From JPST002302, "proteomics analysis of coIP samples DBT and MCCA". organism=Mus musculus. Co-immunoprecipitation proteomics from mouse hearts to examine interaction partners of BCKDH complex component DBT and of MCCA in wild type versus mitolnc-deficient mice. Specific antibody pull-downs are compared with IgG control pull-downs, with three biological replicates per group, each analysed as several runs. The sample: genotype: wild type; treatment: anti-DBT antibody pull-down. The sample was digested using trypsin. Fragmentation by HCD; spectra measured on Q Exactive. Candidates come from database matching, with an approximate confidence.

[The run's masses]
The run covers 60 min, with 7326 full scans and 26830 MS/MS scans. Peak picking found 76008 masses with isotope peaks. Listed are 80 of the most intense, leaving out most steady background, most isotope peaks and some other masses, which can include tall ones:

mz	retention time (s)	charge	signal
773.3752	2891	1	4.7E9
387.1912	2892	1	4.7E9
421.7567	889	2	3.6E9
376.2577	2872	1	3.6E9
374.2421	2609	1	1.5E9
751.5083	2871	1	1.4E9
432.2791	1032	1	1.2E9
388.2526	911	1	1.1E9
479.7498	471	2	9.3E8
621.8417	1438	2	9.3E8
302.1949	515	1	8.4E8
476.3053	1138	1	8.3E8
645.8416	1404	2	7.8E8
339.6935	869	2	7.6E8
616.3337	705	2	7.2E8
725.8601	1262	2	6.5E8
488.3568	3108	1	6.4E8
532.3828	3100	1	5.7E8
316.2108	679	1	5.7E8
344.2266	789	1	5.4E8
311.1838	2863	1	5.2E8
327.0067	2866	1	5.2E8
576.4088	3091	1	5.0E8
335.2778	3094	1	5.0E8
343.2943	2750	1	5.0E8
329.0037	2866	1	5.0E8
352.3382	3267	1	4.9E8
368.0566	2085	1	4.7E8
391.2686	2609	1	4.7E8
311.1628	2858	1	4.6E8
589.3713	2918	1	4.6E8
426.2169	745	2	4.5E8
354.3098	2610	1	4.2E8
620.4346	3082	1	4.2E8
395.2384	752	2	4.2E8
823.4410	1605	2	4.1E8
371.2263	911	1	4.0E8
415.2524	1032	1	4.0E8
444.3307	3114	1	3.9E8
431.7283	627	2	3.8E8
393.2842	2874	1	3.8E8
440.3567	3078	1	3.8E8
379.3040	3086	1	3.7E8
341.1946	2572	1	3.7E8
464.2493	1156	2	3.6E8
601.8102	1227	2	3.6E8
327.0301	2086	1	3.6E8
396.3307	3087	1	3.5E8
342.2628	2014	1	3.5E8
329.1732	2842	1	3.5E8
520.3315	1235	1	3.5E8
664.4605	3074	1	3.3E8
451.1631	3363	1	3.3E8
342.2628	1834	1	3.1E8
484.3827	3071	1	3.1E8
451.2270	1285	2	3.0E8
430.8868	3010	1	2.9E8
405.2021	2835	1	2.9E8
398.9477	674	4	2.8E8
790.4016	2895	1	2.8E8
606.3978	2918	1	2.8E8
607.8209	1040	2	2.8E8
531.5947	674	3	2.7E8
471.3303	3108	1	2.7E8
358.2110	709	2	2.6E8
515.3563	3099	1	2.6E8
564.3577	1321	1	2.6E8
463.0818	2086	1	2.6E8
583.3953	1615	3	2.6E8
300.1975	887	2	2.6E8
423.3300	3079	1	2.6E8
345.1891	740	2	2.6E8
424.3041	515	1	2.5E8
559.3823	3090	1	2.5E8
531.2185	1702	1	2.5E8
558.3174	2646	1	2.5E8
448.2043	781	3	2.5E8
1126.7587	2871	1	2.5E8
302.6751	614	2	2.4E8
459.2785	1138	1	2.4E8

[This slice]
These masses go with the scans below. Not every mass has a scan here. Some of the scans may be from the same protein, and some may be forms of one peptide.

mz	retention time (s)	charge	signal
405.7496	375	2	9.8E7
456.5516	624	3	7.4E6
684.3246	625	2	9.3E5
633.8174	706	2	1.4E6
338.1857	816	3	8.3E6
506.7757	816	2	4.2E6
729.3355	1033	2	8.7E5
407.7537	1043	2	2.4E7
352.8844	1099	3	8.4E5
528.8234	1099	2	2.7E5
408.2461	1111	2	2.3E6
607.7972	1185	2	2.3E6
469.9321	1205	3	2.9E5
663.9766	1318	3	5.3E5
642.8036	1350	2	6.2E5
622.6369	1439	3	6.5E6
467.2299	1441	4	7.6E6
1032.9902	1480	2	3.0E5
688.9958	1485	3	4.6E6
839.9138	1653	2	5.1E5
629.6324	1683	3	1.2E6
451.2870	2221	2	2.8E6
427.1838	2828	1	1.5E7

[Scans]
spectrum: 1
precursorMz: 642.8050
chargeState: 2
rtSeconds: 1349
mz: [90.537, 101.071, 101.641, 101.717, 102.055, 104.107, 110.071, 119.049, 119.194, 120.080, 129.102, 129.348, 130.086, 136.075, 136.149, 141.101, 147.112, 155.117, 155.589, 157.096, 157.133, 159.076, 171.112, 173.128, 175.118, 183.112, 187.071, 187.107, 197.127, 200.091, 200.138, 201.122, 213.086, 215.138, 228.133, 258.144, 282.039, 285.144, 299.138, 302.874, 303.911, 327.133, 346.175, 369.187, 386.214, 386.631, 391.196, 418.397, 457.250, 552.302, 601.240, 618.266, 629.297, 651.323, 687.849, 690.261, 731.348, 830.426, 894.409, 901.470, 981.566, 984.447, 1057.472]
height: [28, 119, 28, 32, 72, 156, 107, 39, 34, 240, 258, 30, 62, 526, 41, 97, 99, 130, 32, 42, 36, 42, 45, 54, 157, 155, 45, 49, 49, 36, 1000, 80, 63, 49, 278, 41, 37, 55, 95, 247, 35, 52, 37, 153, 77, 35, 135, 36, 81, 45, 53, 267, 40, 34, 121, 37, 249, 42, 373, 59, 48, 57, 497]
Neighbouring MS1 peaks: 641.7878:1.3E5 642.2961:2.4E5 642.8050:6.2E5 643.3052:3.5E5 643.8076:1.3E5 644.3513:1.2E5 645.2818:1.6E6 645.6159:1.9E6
Putative IDs:
* NIYYLC(cam)APN(deam)R (confidence 30%)
Source protein: Heat shock protein 75 kDa, mitochondrial (Trap1, Q9CQN1), if the peptide is right
Fragment matches:
| m/z | ion |
|---|---|
| 175.118 | y1 +R |
| 618.266 | y5 |
| 731.348 | y6 +L |
| 894.409 | y7 +Y |
| 1057.472 | y8 +Y |
| 228.133 | b2 +NI |
| 391.196 | b3 +Y |
| 369.187 | y3-H2O |
| 601.240 | y5-NH3 |
| 200.138 | a2 |
| 213.086 | int(PN(deam)) |
| 299.138 | int(YY-CO) |
| 327.133 | int(YY) |
| 136.075 | imm Y |

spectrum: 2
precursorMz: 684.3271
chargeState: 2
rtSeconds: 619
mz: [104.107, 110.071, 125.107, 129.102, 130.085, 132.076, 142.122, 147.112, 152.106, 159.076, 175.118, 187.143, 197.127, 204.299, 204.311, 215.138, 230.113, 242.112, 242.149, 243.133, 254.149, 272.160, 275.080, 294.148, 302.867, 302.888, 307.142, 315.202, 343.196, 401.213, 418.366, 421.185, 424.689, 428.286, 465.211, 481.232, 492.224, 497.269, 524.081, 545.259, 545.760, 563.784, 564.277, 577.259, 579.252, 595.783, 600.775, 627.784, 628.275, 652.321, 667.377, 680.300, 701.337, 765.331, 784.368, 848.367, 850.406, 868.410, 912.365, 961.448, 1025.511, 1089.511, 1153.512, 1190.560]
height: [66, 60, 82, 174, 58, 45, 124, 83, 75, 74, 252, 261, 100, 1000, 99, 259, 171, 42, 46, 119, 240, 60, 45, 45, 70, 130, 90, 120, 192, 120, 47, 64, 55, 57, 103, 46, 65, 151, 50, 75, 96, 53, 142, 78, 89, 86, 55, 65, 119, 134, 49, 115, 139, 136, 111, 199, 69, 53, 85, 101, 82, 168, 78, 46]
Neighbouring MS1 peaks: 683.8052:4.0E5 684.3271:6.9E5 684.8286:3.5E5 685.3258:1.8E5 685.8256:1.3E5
Putative IDs:
* LTGAIM(ox)HYGNM(ox)K (confidence 99%)
Source protein: Myosin-6 (Myh6, Q02566)
Fragment matches:
| m/z | ion |
|---|---|
| 147.112 | y1 +K |
| 294.148 | y2 +M(ox) |
| 465.211 | y4 +GN |
| 628.275 | y5 +Y |
| 765.331 | y6 +H |
| 912.365 | y7 +M(ox) |
| 1153.512 | y10 +GAI |
| 577.259 | y10++ |
| 627.784 | y11++ +T |
| 215.138 | b2 +LT |
| 272.160 | b3 +G |
| 343.196 | b4 +A |
| 129.102 | y1-H2O |
| 130.085 | y1-NH3 |
| 401.213 | y4-CH4SO |
| 564.277 | y5-CH4SO |
| 701.337 | y6-CH4SO |
| 848.367 | y7-CH4SO |
| 961.448 | y8-CH4SO |
| 1089.511 | y10-CH4SO |
| 545.259 | y10-CH4SO++ |
| 1190.560 | y11-CH4SO |
| 595.783 | y11-CH4SO++ |
| 197.127 | b2-H2O |
| 254.149 | b3-H2O |
| 187.143 | a2 |
| 315.202 | a4 |
| 652.321 | precursor-CH4SO++ |
| 230.113 | int(TGA) |
| 242.149 | int(GAI) |
| 110.071 | imm H |
| 545.760 | y10-CH4SO++ M+1 |

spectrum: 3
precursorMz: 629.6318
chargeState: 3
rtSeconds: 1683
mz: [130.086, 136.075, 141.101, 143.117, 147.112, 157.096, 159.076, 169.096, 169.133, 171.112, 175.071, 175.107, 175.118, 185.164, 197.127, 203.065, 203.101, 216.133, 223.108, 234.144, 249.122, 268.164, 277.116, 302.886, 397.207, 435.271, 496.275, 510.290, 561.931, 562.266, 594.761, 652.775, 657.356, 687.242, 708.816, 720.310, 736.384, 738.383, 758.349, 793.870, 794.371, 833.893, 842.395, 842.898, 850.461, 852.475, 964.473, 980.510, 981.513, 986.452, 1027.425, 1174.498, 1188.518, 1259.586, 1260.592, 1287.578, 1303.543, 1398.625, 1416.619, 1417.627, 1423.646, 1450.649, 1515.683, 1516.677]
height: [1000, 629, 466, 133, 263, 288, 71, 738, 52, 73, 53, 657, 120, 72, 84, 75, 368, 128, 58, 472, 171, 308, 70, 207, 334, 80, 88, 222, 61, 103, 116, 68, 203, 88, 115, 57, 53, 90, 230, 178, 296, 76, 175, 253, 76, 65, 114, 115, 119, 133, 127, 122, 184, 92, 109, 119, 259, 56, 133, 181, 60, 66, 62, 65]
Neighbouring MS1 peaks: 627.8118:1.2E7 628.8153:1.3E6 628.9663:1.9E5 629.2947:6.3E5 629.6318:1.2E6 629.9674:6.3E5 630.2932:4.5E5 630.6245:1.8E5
Putative IDs: unidentified

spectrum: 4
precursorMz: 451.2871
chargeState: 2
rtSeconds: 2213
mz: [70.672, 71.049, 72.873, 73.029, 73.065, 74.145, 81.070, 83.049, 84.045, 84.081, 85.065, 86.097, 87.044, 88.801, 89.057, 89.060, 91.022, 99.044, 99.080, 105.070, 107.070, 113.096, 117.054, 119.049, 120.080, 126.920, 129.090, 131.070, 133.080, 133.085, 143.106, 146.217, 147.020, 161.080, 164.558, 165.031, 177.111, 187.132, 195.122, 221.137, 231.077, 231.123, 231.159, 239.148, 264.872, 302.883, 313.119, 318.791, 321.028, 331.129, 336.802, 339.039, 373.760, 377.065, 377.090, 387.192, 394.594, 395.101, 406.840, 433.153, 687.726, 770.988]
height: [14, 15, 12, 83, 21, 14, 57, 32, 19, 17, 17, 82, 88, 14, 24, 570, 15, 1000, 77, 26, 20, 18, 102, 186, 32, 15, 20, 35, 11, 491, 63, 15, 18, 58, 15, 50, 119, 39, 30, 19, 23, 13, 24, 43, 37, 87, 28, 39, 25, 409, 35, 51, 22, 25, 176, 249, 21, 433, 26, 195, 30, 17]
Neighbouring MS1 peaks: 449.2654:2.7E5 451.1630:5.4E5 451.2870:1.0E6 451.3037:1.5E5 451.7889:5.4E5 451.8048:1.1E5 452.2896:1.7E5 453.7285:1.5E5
Putative IDs: no peptide assigned

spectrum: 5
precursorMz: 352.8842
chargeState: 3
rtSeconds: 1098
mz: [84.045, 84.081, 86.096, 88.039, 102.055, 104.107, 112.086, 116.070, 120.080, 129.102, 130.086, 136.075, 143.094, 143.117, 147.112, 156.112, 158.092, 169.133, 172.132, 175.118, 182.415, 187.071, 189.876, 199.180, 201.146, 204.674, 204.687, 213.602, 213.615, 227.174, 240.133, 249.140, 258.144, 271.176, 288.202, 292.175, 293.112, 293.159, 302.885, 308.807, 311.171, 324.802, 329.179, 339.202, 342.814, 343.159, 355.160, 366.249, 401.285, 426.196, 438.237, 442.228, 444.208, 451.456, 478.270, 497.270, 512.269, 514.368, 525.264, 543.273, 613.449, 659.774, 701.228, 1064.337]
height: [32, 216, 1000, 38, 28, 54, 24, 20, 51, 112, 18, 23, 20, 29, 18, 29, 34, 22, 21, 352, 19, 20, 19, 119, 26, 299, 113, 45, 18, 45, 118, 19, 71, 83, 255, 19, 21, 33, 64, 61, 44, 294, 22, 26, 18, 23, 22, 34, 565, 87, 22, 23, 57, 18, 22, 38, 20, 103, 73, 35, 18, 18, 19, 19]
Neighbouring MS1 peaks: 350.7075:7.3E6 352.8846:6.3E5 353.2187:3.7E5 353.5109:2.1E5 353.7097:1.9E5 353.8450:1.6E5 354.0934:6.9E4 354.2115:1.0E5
Putative IDs:
* EKADVLLLR (confidence 99%)
Source protein: Serine/threonine-protein kinase TNNI3K (Tnni3k, Q5GIG6)
Fragment matches:
| m/z | ion |
|---|---|
| 175.118 | y1 +R |
| 288.202 | y2 +L |
| 401.285 | y3 +L |
| 201.146 | y3++ |
| 514.368 | y4 +L |
| 258.144 | b2 +EK |
| 329.179 | b3 +A |
| 444.208 | b4 +D |
| 543.273 | b5 +V |
| 158.092 | y1-NH3 |
| 271.176 | y2-NH3 |
| 240.133 | b2-H2O |
| 311.171 | b3-H2O |
| 426.196 | b4-H2O |
| 213.602 | b4-H2O++ |
| 525.264 | b5-H2O |
| 102.055 | a1 |
| 187.071 | int(AD) |
| 199.180 | int(LL-CO) |
| 227.174 | int(LL) |
| 84.045 | imm E-H2O |
| 84.081 | imm K-NH3 |
| 86.096 | imm L/I |
| 88.039 | imm D |
| 112.086 | imm R-NH3 |

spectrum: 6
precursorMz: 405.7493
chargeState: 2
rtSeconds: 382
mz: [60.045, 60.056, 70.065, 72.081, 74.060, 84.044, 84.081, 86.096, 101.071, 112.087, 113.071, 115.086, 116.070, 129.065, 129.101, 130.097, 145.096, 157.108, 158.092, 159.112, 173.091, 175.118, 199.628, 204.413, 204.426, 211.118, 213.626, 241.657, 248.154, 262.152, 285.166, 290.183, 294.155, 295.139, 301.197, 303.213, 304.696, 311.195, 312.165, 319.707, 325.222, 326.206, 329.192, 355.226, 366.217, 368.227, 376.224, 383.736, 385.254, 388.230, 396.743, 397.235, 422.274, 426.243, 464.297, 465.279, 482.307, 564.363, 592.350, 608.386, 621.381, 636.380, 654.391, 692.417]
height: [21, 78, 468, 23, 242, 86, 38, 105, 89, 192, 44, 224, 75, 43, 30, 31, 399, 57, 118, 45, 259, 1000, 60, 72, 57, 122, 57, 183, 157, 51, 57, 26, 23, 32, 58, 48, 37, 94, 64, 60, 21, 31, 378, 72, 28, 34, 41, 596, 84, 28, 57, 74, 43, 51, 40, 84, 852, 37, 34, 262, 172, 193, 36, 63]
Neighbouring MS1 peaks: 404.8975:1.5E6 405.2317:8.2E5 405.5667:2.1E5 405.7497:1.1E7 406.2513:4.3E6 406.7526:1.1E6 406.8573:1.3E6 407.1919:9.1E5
Putative IDs:
* TARPPLR (confidence 85%)
Fragment matches:
| m/z | ion |
|---|---|
| 175.118 | y1 +R |
| 385.254 | y3 +PL |
| 482.307 | y4 +P |
| 241.657 | y4++ |
| 319.707 | y5++ +R |
| 355.226 | y6++ +A |
| 173.091 | b2 +TA |
| 329.192 | b3 +R |
| 426.243 | b4 +P |
| 213.626 | b4++ |
| 262.152 | b5++ +P |
| 636.380 | b6 +L |
| 157.108 | y1-H2O |
| 158.092 | y1-NH3 |
| 368.227 | y3-NH3 |
| 464.297 | y4-H2O |
| 465.279 | y4-NH3 |
| 621.381 | y5-NH3 |
| 311.195 | y5-NH3++ |
| 692.417 | y6-NH3 |
| 312.165 | b3-NH3 |
| 74.060 | a1 |
| 145.096 | a2 |
| 301.197 | a3 |
| 608.386 | a6 |
| 396.743 | precursor-H2O++ |
| 397.235 | precursor-NH3++ |
| 70.065 | imm P |
| 86.096 | imm L/I |
| 112.087 | imm R-NH3 |

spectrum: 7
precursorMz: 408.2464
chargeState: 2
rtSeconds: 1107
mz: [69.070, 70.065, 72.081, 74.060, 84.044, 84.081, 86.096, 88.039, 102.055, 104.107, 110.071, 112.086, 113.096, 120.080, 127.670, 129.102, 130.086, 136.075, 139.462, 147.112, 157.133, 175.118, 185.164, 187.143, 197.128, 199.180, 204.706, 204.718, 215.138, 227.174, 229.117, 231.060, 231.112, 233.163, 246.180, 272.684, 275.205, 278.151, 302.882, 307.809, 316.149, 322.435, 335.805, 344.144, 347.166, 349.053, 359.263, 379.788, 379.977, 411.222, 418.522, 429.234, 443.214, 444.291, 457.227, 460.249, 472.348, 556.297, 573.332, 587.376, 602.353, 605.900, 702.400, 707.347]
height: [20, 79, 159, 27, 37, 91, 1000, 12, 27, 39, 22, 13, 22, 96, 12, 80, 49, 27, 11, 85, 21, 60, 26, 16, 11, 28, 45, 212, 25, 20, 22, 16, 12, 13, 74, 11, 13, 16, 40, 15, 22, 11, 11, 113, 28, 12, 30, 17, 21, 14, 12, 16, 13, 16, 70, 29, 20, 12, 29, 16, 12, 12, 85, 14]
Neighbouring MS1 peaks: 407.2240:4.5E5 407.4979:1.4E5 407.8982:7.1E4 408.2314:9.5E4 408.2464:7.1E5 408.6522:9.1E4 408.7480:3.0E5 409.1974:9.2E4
Putative IDs:
* LN(deam)DLLVK (confidence 99%)
Source protein: Heat shock protein 75 kDa, mitochondrial (Trap1, Q9CQN1) (or a close relative)
Fragment matches:
| m/z | ion |
|---|---|
| 147.112 | y1 +K |
| 246.180 | y2 +V |
| 359.263 | y3 +L |
| 472.348 | y4 +L |
| 587.376 | y5 +D |
| 702.400 | y6 +N(deam) |
| 229.117 | b2 +LN(deam) |
| 344.144 | b3 +D |
| 457.227 | b4 +L |
| 129.102 | y1-H2O |
| 130.086 | y1-NH3 |
| 316.149 | a3 |
| 429.234 | a4 |
| 199.180 | int(LL-CO) |
| 227.174 | int(LL) |
| 231.060 | int(N(deam)D) |
| 72.081 | imm V |
| 84.081 | imm K-NH3 |
| 86.096 | imm L/I |
| 88.039 | imm D |

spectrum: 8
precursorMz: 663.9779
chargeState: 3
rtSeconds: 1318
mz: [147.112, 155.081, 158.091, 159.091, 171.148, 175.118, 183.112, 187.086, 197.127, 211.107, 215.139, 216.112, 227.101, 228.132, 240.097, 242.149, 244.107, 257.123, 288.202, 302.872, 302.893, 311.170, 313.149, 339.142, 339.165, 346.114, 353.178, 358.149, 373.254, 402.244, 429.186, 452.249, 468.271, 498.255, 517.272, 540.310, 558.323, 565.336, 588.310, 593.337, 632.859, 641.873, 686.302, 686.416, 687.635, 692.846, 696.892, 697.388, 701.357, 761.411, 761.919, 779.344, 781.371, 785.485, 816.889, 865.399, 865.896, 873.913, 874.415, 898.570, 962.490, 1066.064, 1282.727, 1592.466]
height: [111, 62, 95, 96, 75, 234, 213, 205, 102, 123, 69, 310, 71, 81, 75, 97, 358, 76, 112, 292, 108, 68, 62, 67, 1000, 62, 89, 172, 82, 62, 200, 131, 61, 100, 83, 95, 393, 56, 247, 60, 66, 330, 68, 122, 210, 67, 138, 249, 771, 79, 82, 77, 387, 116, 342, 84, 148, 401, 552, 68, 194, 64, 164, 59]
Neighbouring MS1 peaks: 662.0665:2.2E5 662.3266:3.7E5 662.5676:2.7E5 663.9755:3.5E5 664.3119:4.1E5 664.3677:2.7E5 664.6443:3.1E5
Putative IDs:
* GWNAC(cam)PEGRPEFSEVVR (confidence 99%)
Source protein: Serine/threonine-protein kinase TNNI3K (Tnni3k, Q5GIG6)
Fragment matches:
| m/z | ion |
|---|---|
| 175.118 | y1 +R |
| 373.254 | y3 +VV |
| 962.490 | y8 |
| 588.310 | y10++ +GR |
| 701.357 | y12++ +PE |
| 781.371 | y13++ +C(cam) |
| 816.889 | y14++ +A |
| 873.913 | y15++ +N |
| 244.107 | b2 +GW |
| 358.149 | b3 +N |
| 429.186 | b4 +A |
| 158.091 | y1-NH3 |
| 692.846 | y12-NH3++ |
| 865.399 | y15-NH3++ |
| 216.112 | a2 |
| 346.114 | int(NAC(cam)) |
| 159.091 | imm W |
| 865.896 | y15-NH3++ M+1 |
| 874.415 | y15++ M+1 |

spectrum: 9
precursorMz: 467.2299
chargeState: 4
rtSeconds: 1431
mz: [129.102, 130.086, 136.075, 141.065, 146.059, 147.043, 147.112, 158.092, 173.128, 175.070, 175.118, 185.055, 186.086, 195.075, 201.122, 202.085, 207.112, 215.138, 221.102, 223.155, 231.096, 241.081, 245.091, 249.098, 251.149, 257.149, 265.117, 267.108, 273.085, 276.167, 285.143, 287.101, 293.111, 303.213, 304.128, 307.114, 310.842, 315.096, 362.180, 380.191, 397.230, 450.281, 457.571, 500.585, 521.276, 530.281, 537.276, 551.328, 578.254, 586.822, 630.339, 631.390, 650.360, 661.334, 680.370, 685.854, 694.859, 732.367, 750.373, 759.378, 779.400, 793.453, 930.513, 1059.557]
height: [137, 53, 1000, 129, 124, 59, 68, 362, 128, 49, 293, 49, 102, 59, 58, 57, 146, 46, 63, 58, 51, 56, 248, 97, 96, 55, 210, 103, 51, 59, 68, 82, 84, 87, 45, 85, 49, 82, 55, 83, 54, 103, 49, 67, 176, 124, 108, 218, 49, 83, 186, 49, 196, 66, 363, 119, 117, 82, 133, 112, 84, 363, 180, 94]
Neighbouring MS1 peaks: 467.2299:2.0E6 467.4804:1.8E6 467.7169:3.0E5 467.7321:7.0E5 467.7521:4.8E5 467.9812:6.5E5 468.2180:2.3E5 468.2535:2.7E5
Putative IDs:
* NAYEESLEHLETFKR (confidence 99%)
Source protein: Myosin-6 (Myh6, Q02566) (or a close relative)
Fragment matches:
| m/z | ion |
|---|---|
| 175.118 | y1 +R |
| 303.213 | y2 +K |
| 450.281 | y3 +F |
| 551.328 | y4 +T |
| 276.167 | y4++ |
| 680.370 | y5 +E |
| 793.453 | y6 +L |
| 397.230 | y6++ |
| 930.513 | y7 +H |
| 310.842 | y7+++ |
| 1059.557 | y8 +E |
| 530.281 | y8++ |
| 586.822 | y9++ +L |
| 630.339 | y10++ +S |
| 694.859 | y11++ +E |
| 759.378 | y12++ +E |
| 380.191 | y12++++ |
| 186.086 | b2 +NA |
| 521.276 | y8-H2O++ |
| 685.854 | y11-H2O++ |
| 750.373 | y12-H2O++ |
| 158.092 | a2 |
| 173.128 | int(SL-CO) |
| 201.122 | int(SL) |
| 223.155 | int(HL-CO) |
| 231.096 | int(ET) |
| 249.098 | int(EH-H2O) |
| 251.149 | int(HL) |
| 265.117 | int(YE-CO) |
| 267.108 | int(EH) |
| 293.111 | int(YE) |
| 136.075 | imm Y |

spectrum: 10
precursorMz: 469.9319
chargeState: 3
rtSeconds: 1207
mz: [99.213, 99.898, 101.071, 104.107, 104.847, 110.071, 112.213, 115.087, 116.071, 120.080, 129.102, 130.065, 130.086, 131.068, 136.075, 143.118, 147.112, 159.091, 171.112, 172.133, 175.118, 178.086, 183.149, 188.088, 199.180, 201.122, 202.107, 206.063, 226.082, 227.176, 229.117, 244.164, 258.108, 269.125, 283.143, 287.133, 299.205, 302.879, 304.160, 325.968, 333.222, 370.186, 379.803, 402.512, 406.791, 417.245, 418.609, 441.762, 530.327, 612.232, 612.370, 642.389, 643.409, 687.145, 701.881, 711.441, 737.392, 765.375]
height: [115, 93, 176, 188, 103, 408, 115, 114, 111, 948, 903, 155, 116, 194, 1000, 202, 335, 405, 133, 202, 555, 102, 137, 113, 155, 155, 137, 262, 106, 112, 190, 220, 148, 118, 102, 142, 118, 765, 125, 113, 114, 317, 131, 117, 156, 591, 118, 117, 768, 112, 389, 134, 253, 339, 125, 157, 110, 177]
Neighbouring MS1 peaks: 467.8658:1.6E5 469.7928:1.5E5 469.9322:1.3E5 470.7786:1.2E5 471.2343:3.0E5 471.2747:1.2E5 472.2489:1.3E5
Putative IDs:
* KVSESYAIIIER (confidence 90%)
Source protein: Serine/threonine-protein kinase TNNI3K (Tnni3k, Q5GIG6)
Fragment matches:
| m/z | ion |
|---|---|
| 175.118 | y1 +R |
| 304.160 | y2 +E |
| 417.245 | y3 +I |
| 530.327 | y4 +I |
| 643.409 | y5 +I |
| 765.375 | b7 |
| 287.133 | y2-NH3 |
| 136.075 | imm Y |

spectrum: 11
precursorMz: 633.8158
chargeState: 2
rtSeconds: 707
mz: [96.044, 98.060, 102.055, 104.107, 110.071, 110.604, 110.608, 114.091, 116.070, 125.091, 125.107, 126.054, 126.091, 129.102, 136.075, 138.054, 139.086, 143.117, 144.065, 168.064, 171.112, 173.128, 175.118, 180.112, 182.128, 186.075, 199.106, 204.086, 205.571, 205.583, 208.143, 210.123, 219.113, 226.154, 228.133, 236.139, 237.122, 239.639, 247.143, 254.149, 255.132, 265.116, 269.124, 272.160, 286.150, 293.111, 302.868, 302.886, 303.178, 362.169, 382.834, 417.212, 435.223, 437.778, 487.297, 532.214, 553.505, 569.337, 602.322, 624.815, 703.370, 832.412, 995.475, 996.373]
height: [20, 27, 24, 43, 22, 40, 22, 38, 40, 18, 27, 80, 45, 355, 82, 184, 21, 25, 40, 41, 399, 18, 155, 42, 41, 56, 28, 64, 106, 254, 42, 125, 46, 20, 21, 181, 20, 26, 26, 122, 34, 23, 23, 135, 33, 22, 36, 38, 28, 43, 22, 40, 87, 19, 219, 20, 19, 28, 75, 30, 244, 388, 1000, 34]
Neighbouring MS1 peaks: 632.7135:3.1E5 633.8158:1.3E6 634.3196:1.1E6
Putative IDs:
* (ac)-TKYETDAIQR (confidence 70%)
* TK(ac)YETDAIQR (confidence 30%)
Source protein: Myosin-6 (Myh6, Q02566) (or a close relative)
Fragment matches, assuming the first:
| m/z | ion |
|---|---|
| 175.118 | y1 +R |
| 303.178 | y2 +Q |
| 487.297 | y4 +AI |
| 602.322 | y5 +D |
| 703.370 | y6 +T |
| 832.412 | y7 +E |
| 995.475 | y8 +Y |
| 144.065 | b1 +(ac)-T |
| 272.160 | b2 +K |
| 435.223 | b3 +Y |
| 286.150 | y2-NH3 |
| 254.149 | b2-H2O |
| 255.132 | b2-NH3 |
| 417.212 | b3-H2O |
| 116.070 | a1 |
| 624.815 | precursor-H2O++ |
| 265.116 | int(YE-CO) |
| 293.111 | int(YE) |
| 102.055 | imm E |
| 136.075 | imm Y |

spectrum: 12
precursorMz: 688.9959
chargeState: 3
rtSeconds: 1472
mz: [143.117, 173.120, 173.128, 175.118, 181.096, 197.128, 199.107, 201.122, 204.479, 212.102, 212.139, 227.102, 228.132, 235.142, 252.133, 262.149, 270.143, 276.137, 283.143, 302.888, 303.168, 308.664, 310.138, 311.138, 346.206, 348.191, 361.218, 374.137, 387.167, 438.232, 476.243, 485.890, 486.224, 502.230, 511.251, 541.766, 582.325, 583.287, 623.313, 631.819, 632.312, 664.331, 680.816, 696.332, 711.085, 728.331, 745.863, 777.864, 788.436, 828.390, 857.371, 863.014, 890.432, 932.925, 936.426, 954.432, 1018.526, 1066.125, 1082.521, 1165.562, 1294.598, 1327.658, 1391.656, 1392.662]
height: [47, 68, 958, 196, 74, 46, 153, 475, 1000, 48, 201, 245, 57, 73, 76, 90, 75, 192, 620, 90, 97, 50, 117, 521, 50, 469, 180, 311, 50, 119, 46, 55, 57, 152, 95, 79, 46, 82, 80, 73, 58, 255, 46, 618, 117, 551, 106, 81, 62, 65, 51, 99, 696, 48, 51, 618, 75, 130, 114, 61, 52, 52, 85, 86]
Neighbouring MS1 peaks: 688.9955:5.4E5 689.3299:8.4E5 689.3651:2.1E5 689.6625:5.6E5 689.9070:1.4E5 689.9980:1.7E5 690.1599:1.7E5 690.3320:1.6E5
Putative IDs:
* SIFYVPEM(ox)KPSM(ox)FDVSR (confidence 99%)
Source protein: Heat shock protein 75 kDa, mitochondrial (Trap1, Q9CQN1)
Fragment matches:
| m/z | ion |
|---|---|
| 175.118 | y1 +R |
| 262.149 | y2 +S |
| 361.218 | y3 +V |
| 476.243 | y4 +D |
| 623.313 | y5 +F |
| 857.371 | y7 +SM(ox) |
| 954.432 | y8 +P |
| 1082.521 | y9 +K |
| 541.766 | y9++ |
| 728.331 | y12++ +PEM(ox) |
| 777.864 | y13++ +V |
| 932.925 | y15++ +FY |
| 201.122 | b2 +SI |
| 348.191 | b3 +F |
| 511.251 | b4 +Y |
| 890.432 | y8-CH4SO |
| 936.426 | y8-H2O |
| 1018.526 | y9-CH4SO |
| 1165.562 | y10-CH4SO |
| 1294.598 | y11-CH4SO |
| 1391.656 | y12-CH4SO |
| 696.332 | y12-CH4SO++ |
| 745.863 | y13-CH4SO++ |
| 173.128 | a2 |
| 374.137 | int(PEM(ox)) |
| 502.230 | int(PEM(ox)K) |
| 1392.662 | y12-CH4SO M+1 |

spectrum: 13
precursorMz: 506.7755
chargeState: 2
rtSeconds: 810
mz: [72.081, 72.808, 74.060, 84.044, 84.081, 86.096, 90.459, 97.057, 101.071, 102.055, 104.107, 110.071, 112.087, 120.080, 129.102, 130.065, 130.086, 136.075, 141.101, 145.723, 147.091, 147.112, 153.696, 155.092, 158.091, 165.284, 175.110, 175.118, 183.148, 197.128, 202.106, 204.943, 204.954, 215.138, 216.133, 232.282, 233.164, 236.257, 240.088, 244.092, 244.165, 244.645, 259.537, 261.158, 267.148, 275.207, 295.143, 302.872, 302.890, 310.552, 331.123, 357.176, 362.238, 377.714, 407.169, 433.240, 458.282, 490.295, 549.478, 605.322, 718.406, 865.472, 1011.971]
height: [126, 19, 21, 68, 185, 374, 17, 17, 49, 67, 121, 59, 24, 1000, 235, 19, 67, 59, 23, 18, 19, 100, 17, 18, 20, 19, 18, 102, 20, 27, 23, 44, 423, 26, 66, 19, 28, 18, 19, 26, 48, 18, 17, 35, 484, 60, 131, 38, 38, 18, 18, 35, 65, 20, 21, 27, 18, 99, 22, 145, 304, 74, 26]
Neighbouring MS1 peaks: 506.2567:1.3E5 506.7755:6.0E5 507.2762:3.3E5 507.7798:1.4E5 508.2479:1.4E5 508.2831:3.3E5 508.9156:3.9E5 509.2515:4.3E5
Putative IDs:
* FFIDQSKK (confidence 99%)
Source protein: Heat shock protein 75 kDa, mitochondrial (Trap1, Q9CQN1)
Fragment matches:
| m/z | ion |
|---|---|
| 147.112 | y1 +K |
| 275.207 | y2 +K |
| 362.238 | y3 +S |
| 490.295 | y4 +Q |
| 605.322 | y5 +D |
| 718.406 | y6 +I |
| 865.472 | y7 +F |
| 433.240 | y7++ |
| 295.143 | b2 +FF |
| 129.102 | y1-H2O |
| 130.086 | y1-NH3 |
| 267.148 | a2 |
| 216.133 | int(SK) |
| 233.164 | int(FI-CO) |
| 244.092 | int(DQ) |
| 261.158 | int(FI) |
| 331.123 | int(DQS) |
| 357.176 | int(IDQ) |
| 84.044 | imm Q-NH3 |
| 84.081 | imm K-NH3 |
| 86.096 | imm L/I |
| 101.071 | imm Q |
| 120.080 | imm F |

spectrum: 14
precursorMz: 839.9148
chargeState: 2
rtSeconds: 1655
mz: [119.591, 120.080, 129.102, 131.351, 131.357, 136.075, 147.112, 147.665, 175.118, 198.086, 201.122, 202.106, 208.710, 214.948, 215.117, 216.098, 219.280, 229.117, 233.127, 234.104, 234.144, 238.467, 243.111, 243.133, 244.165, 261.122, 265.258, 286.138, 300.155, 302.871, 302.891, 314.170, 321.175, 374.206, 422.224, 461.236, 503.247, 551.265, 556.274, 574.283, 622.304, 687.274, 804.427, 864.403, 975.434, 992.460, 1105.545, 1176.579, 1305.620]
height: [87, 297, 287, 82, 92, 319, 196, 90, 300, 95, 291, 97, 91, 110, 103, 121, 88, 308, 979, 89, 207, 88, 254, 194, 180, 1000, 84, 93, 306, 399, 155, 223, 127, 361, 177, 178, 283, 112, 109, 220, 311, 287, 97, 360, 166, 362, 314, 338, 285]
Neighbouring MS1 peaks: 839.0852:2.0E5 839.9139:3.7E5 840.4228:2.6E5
Putative IDs:
* (ac)-AFLEALQNQAETSSK (confidence 80%)
Source protein: Heat shock protein 75 kDa, mitochondrial (Trap1, Q9CQN1), if the peptide is right
Fragment matches:
| m/z | ion |
|---|---|
| 147.112 | y1 +K |
| 234.144 | y2 +S |
| 321.175 | y3 +S |
| 422.224 | y4 +T |
| 551.265 | y5 +E |
| 622.304 | y6 +A |
| 864.403 | y8 +NQ |
| 992.460 | y9 +Q |
| 1105.545 | y10 +L |
| 1176.579 | y11 +A |
| 1305.620 | y12 +E |
| 261.122 | b2 +(ac)-AF |
| 374.206 | b3 +L |
| 503.247 | b4 +E |
| 574.283 | b5 +A |
| 129.102 | y1-H2O |
| 975.434 | y9-NH3 |
| 243.111 | b2-H2O |
| 556.274 | b5-H2O |
| 233.127 | a2 |
| 243.133 | int(LE) |
| 314.170 | int(LEA) |
| 461.236 | int(FLEA) |
| 120.080 | imm F |

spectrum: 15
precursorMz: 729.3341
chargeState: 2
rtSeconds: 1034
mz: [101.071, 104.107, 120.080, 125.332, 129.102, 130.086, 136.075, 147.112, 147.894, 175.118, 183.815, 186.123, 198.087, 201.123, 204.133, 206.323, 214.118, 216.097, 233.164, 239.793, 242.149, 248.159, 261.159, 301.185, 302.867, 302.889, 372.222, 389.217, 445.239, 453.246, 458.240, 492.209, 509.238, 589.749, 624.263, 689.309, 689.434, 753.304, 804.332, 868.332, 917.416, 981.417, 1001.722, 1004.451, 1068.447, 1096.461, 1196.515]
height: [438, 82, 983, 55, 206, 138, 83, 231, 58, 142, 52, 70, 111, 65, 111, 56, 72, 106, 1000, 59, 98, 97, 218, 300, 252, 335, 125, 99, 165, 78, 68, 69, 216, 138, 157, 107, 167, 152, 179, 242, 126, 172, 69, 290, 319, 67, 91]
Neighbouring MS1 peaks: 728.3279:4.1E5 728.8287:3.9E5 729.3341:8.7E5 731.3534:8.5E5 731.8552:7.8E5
Putative IDs:
* FLQSLDEDNM(ox)TK selected as M+1 (confidence 99%)
Source protein: Serine/threonine-protein kinase TNNI3K (Tnni3k, Q5GIG6)
Fragment matches:
| m/z | ion |
|---|---|
| 147.112 | y1 +K |
| 248.159 | y2 +T |
| 509.238 | y4 +NM(ox) |
| 624.263 | y5 +D |
| 753.304 | y6 +E |
| 868.332 | y7 +D |
| 981.417 | y8 +L |
| 1068.447 | y9 +S |
| 1196.515 | y10 +Q |
| 261.159 | b2 +FL |
| 389.217 | b3 +Q |
| 129.102 | y1-H2O |
| 130.086 | y1-NH3 |
| 445.239 | y4-CH4SO |
| 492.209 | y4-NH3 |
| 689.309 | y6-CH4SO |
| 804.332 | y7-CH4SO |
| 917.416 | y8-CH4SO |
| 1004.451 | y9-CH4SO |
| 589.749 | y10-H2O++ |
| 458.240 | b4-H2O |
| 233.164 | a2 |
| 198.087 | int(QS-H2O) |
| 201.123 | int(SL) |
| 216.097 | int(QS) |
| 242.149 | int(LQ) |
| 101.071 | imm Q |
| 120.080 | imm F |

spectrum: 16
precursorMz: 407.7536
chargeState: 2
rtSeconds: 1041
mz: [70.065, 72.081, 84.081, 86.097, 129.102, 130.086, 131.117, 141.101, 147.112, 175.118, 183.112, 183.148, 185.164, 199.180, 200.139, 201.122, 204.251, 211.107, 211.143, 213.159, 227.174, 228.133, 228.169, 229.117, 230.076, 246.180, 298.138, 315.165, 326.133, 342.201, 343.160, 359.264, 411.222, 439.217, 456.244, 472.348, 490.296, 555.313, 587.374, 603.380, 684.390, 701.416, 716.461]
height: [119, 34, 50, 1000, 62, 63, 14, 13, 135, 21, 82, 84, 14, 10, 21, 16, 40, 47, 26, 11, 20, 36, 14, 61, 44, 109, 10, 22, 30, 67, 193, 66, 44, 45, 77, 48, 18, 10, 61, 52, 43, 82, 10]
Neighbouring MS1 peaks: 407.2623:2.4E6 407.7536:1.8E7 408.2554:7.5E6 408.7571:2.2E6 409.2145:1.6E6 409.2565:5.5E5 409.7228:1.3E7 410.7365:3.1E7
Compared with scan 7, the neutral mass is about 0.99 Da lighter. Shared peaks include that scan's y1, y2, y3, y4 and y5. Moved by the same mass: that scan's b2 to 228.133, b3 to 343.160, b4 to 456.244, y6 to 701.416.
Putative IDs:
* LNDLLVK (confidence 99%)
Source protein: Heat shock protein 75 kDa, mitochondrial (Trap1, Q9CQN1) (or a close relative)
Fragment matches:
| m/z | ion |
|---|---|
| 147.112 | y1 +K |
| 246.180 | y2 +V |
| 359.264 | y3 +L |
| 472.348 | y4 +L |
| 587.374 | y5 +D |
| 701.416 | y6 +N |
| 228.133 | b2 +LN |
| 343.160 | b3 +D |
| 456.244 | b4 +L |
| 129.102 | y1-H2O |
| 130.086 | y1-NH3 |
| 228.169 | y2-H2O |
| 684.390 | y6-NH3 |
| 211.107 | b2-NH3 |
| 326.133 | b3-NH3 |
| 439.217 | b4-NH3 |
| 200.139 | a2 |
| 315.165 | a3 |
| 185.164 | int(LV-CO) |
| 199.180 | int(LL-CO) |
| 201.122 | int(DL-CO) |
| 213.159 | int(LV) |
| 227.174 | int(LL) |
| 229.117 | int(DL) |
| 230.076 | int(ND) |
| 342.201 | int(DLL) |
| 72.081 | imm V |
| 84.081 | imm K-NH3 |
| 86.097 | imm L/I |

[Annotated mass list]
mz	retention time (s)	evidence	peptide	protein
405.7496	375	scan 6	TARPPLR	-
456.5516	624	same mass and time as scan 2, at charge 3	LTGAIM(ox)HYGNM(ox)K	Myh6
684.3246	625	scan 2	LTGAIM(ox)HYGNM(ox)K	Myh6
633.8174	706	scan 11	(ac)-TKYETDAIQR (site uncertain)	Myh6 (or a close relative)
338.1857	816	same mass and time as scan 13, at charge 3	FFIDQSKK	Trap1
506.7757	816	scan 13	FFIDQSKK	Trap1
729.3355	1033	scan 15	FLQSLDEDNM(ox)TK selected as M+1	Tnni3k
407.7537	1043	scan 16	LNDLLVK	Trap1 (or a close relative)
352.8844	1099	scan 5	EKADVLLLR	Tnni3k
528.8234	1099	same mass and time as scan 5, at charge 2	EKADVLLLR	Tnni3k
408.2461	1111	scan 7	LN(deam)DLLVK	Trap1 (or a close relative)
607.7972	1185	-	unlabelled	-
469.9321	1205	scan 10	KVSESYAIIIER	Tnni3k
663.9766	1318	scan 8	GWNAC(cam)PEGRPEFSEVVR	Tnni3k
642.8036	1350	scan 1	NIYYLC(cam)APN(deam)R (only a guess)	Trap1, if the peptide is right
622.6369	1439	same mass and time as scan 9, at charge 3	NAYEESLEHLETFKR	Myh6 (or a close relative)
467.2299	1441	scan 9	NAYEESLEHLETFKR	Myh6 (or a close relative)
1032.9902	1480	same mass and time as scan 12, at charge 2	SIFYVPEM(ox)KPSM(ox)FDVSR	Trap1
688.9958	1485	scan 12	SIFYVPEM(ox)KPSM(ox)FDVSR	Trap1
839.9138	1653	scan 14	(ac)-AFLEALQNQAETSSK (uncertain)	Trap1, if the peptide is right
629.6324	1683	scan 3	unlabelled	-
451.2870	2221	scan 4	unlabelled	-
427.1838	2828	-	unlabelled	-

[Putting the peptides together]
- Scans 2, 9 and 11: 3 peptides of Myosin-6 (Myh6, Q02566). These scans cover residues 353-364, 1375-1384 and 1488-1502 of its 1938 residues. 2 of the peptides could also come from a close relative.
- Scans 5, 8, 10 and 15: 4 peptides of Serine/threonine-protein kinase TNNI3K (Tnni3k, Q5GIG6). These scans cover residues 19-30, 440-448, 611-622 and 700-716 of its 834 residues.
- Scans 7, 12, 13 and 16: 3 peptides of Heat shock protein 75 kDa, mitochondrial (Trap1, Q9CQN1). These scans cover residues 343-359, 427-434 and 695-701 of its 706 residues. 1 of the peptides could also come from a close relative. Scans 1 and 14 may belong here too.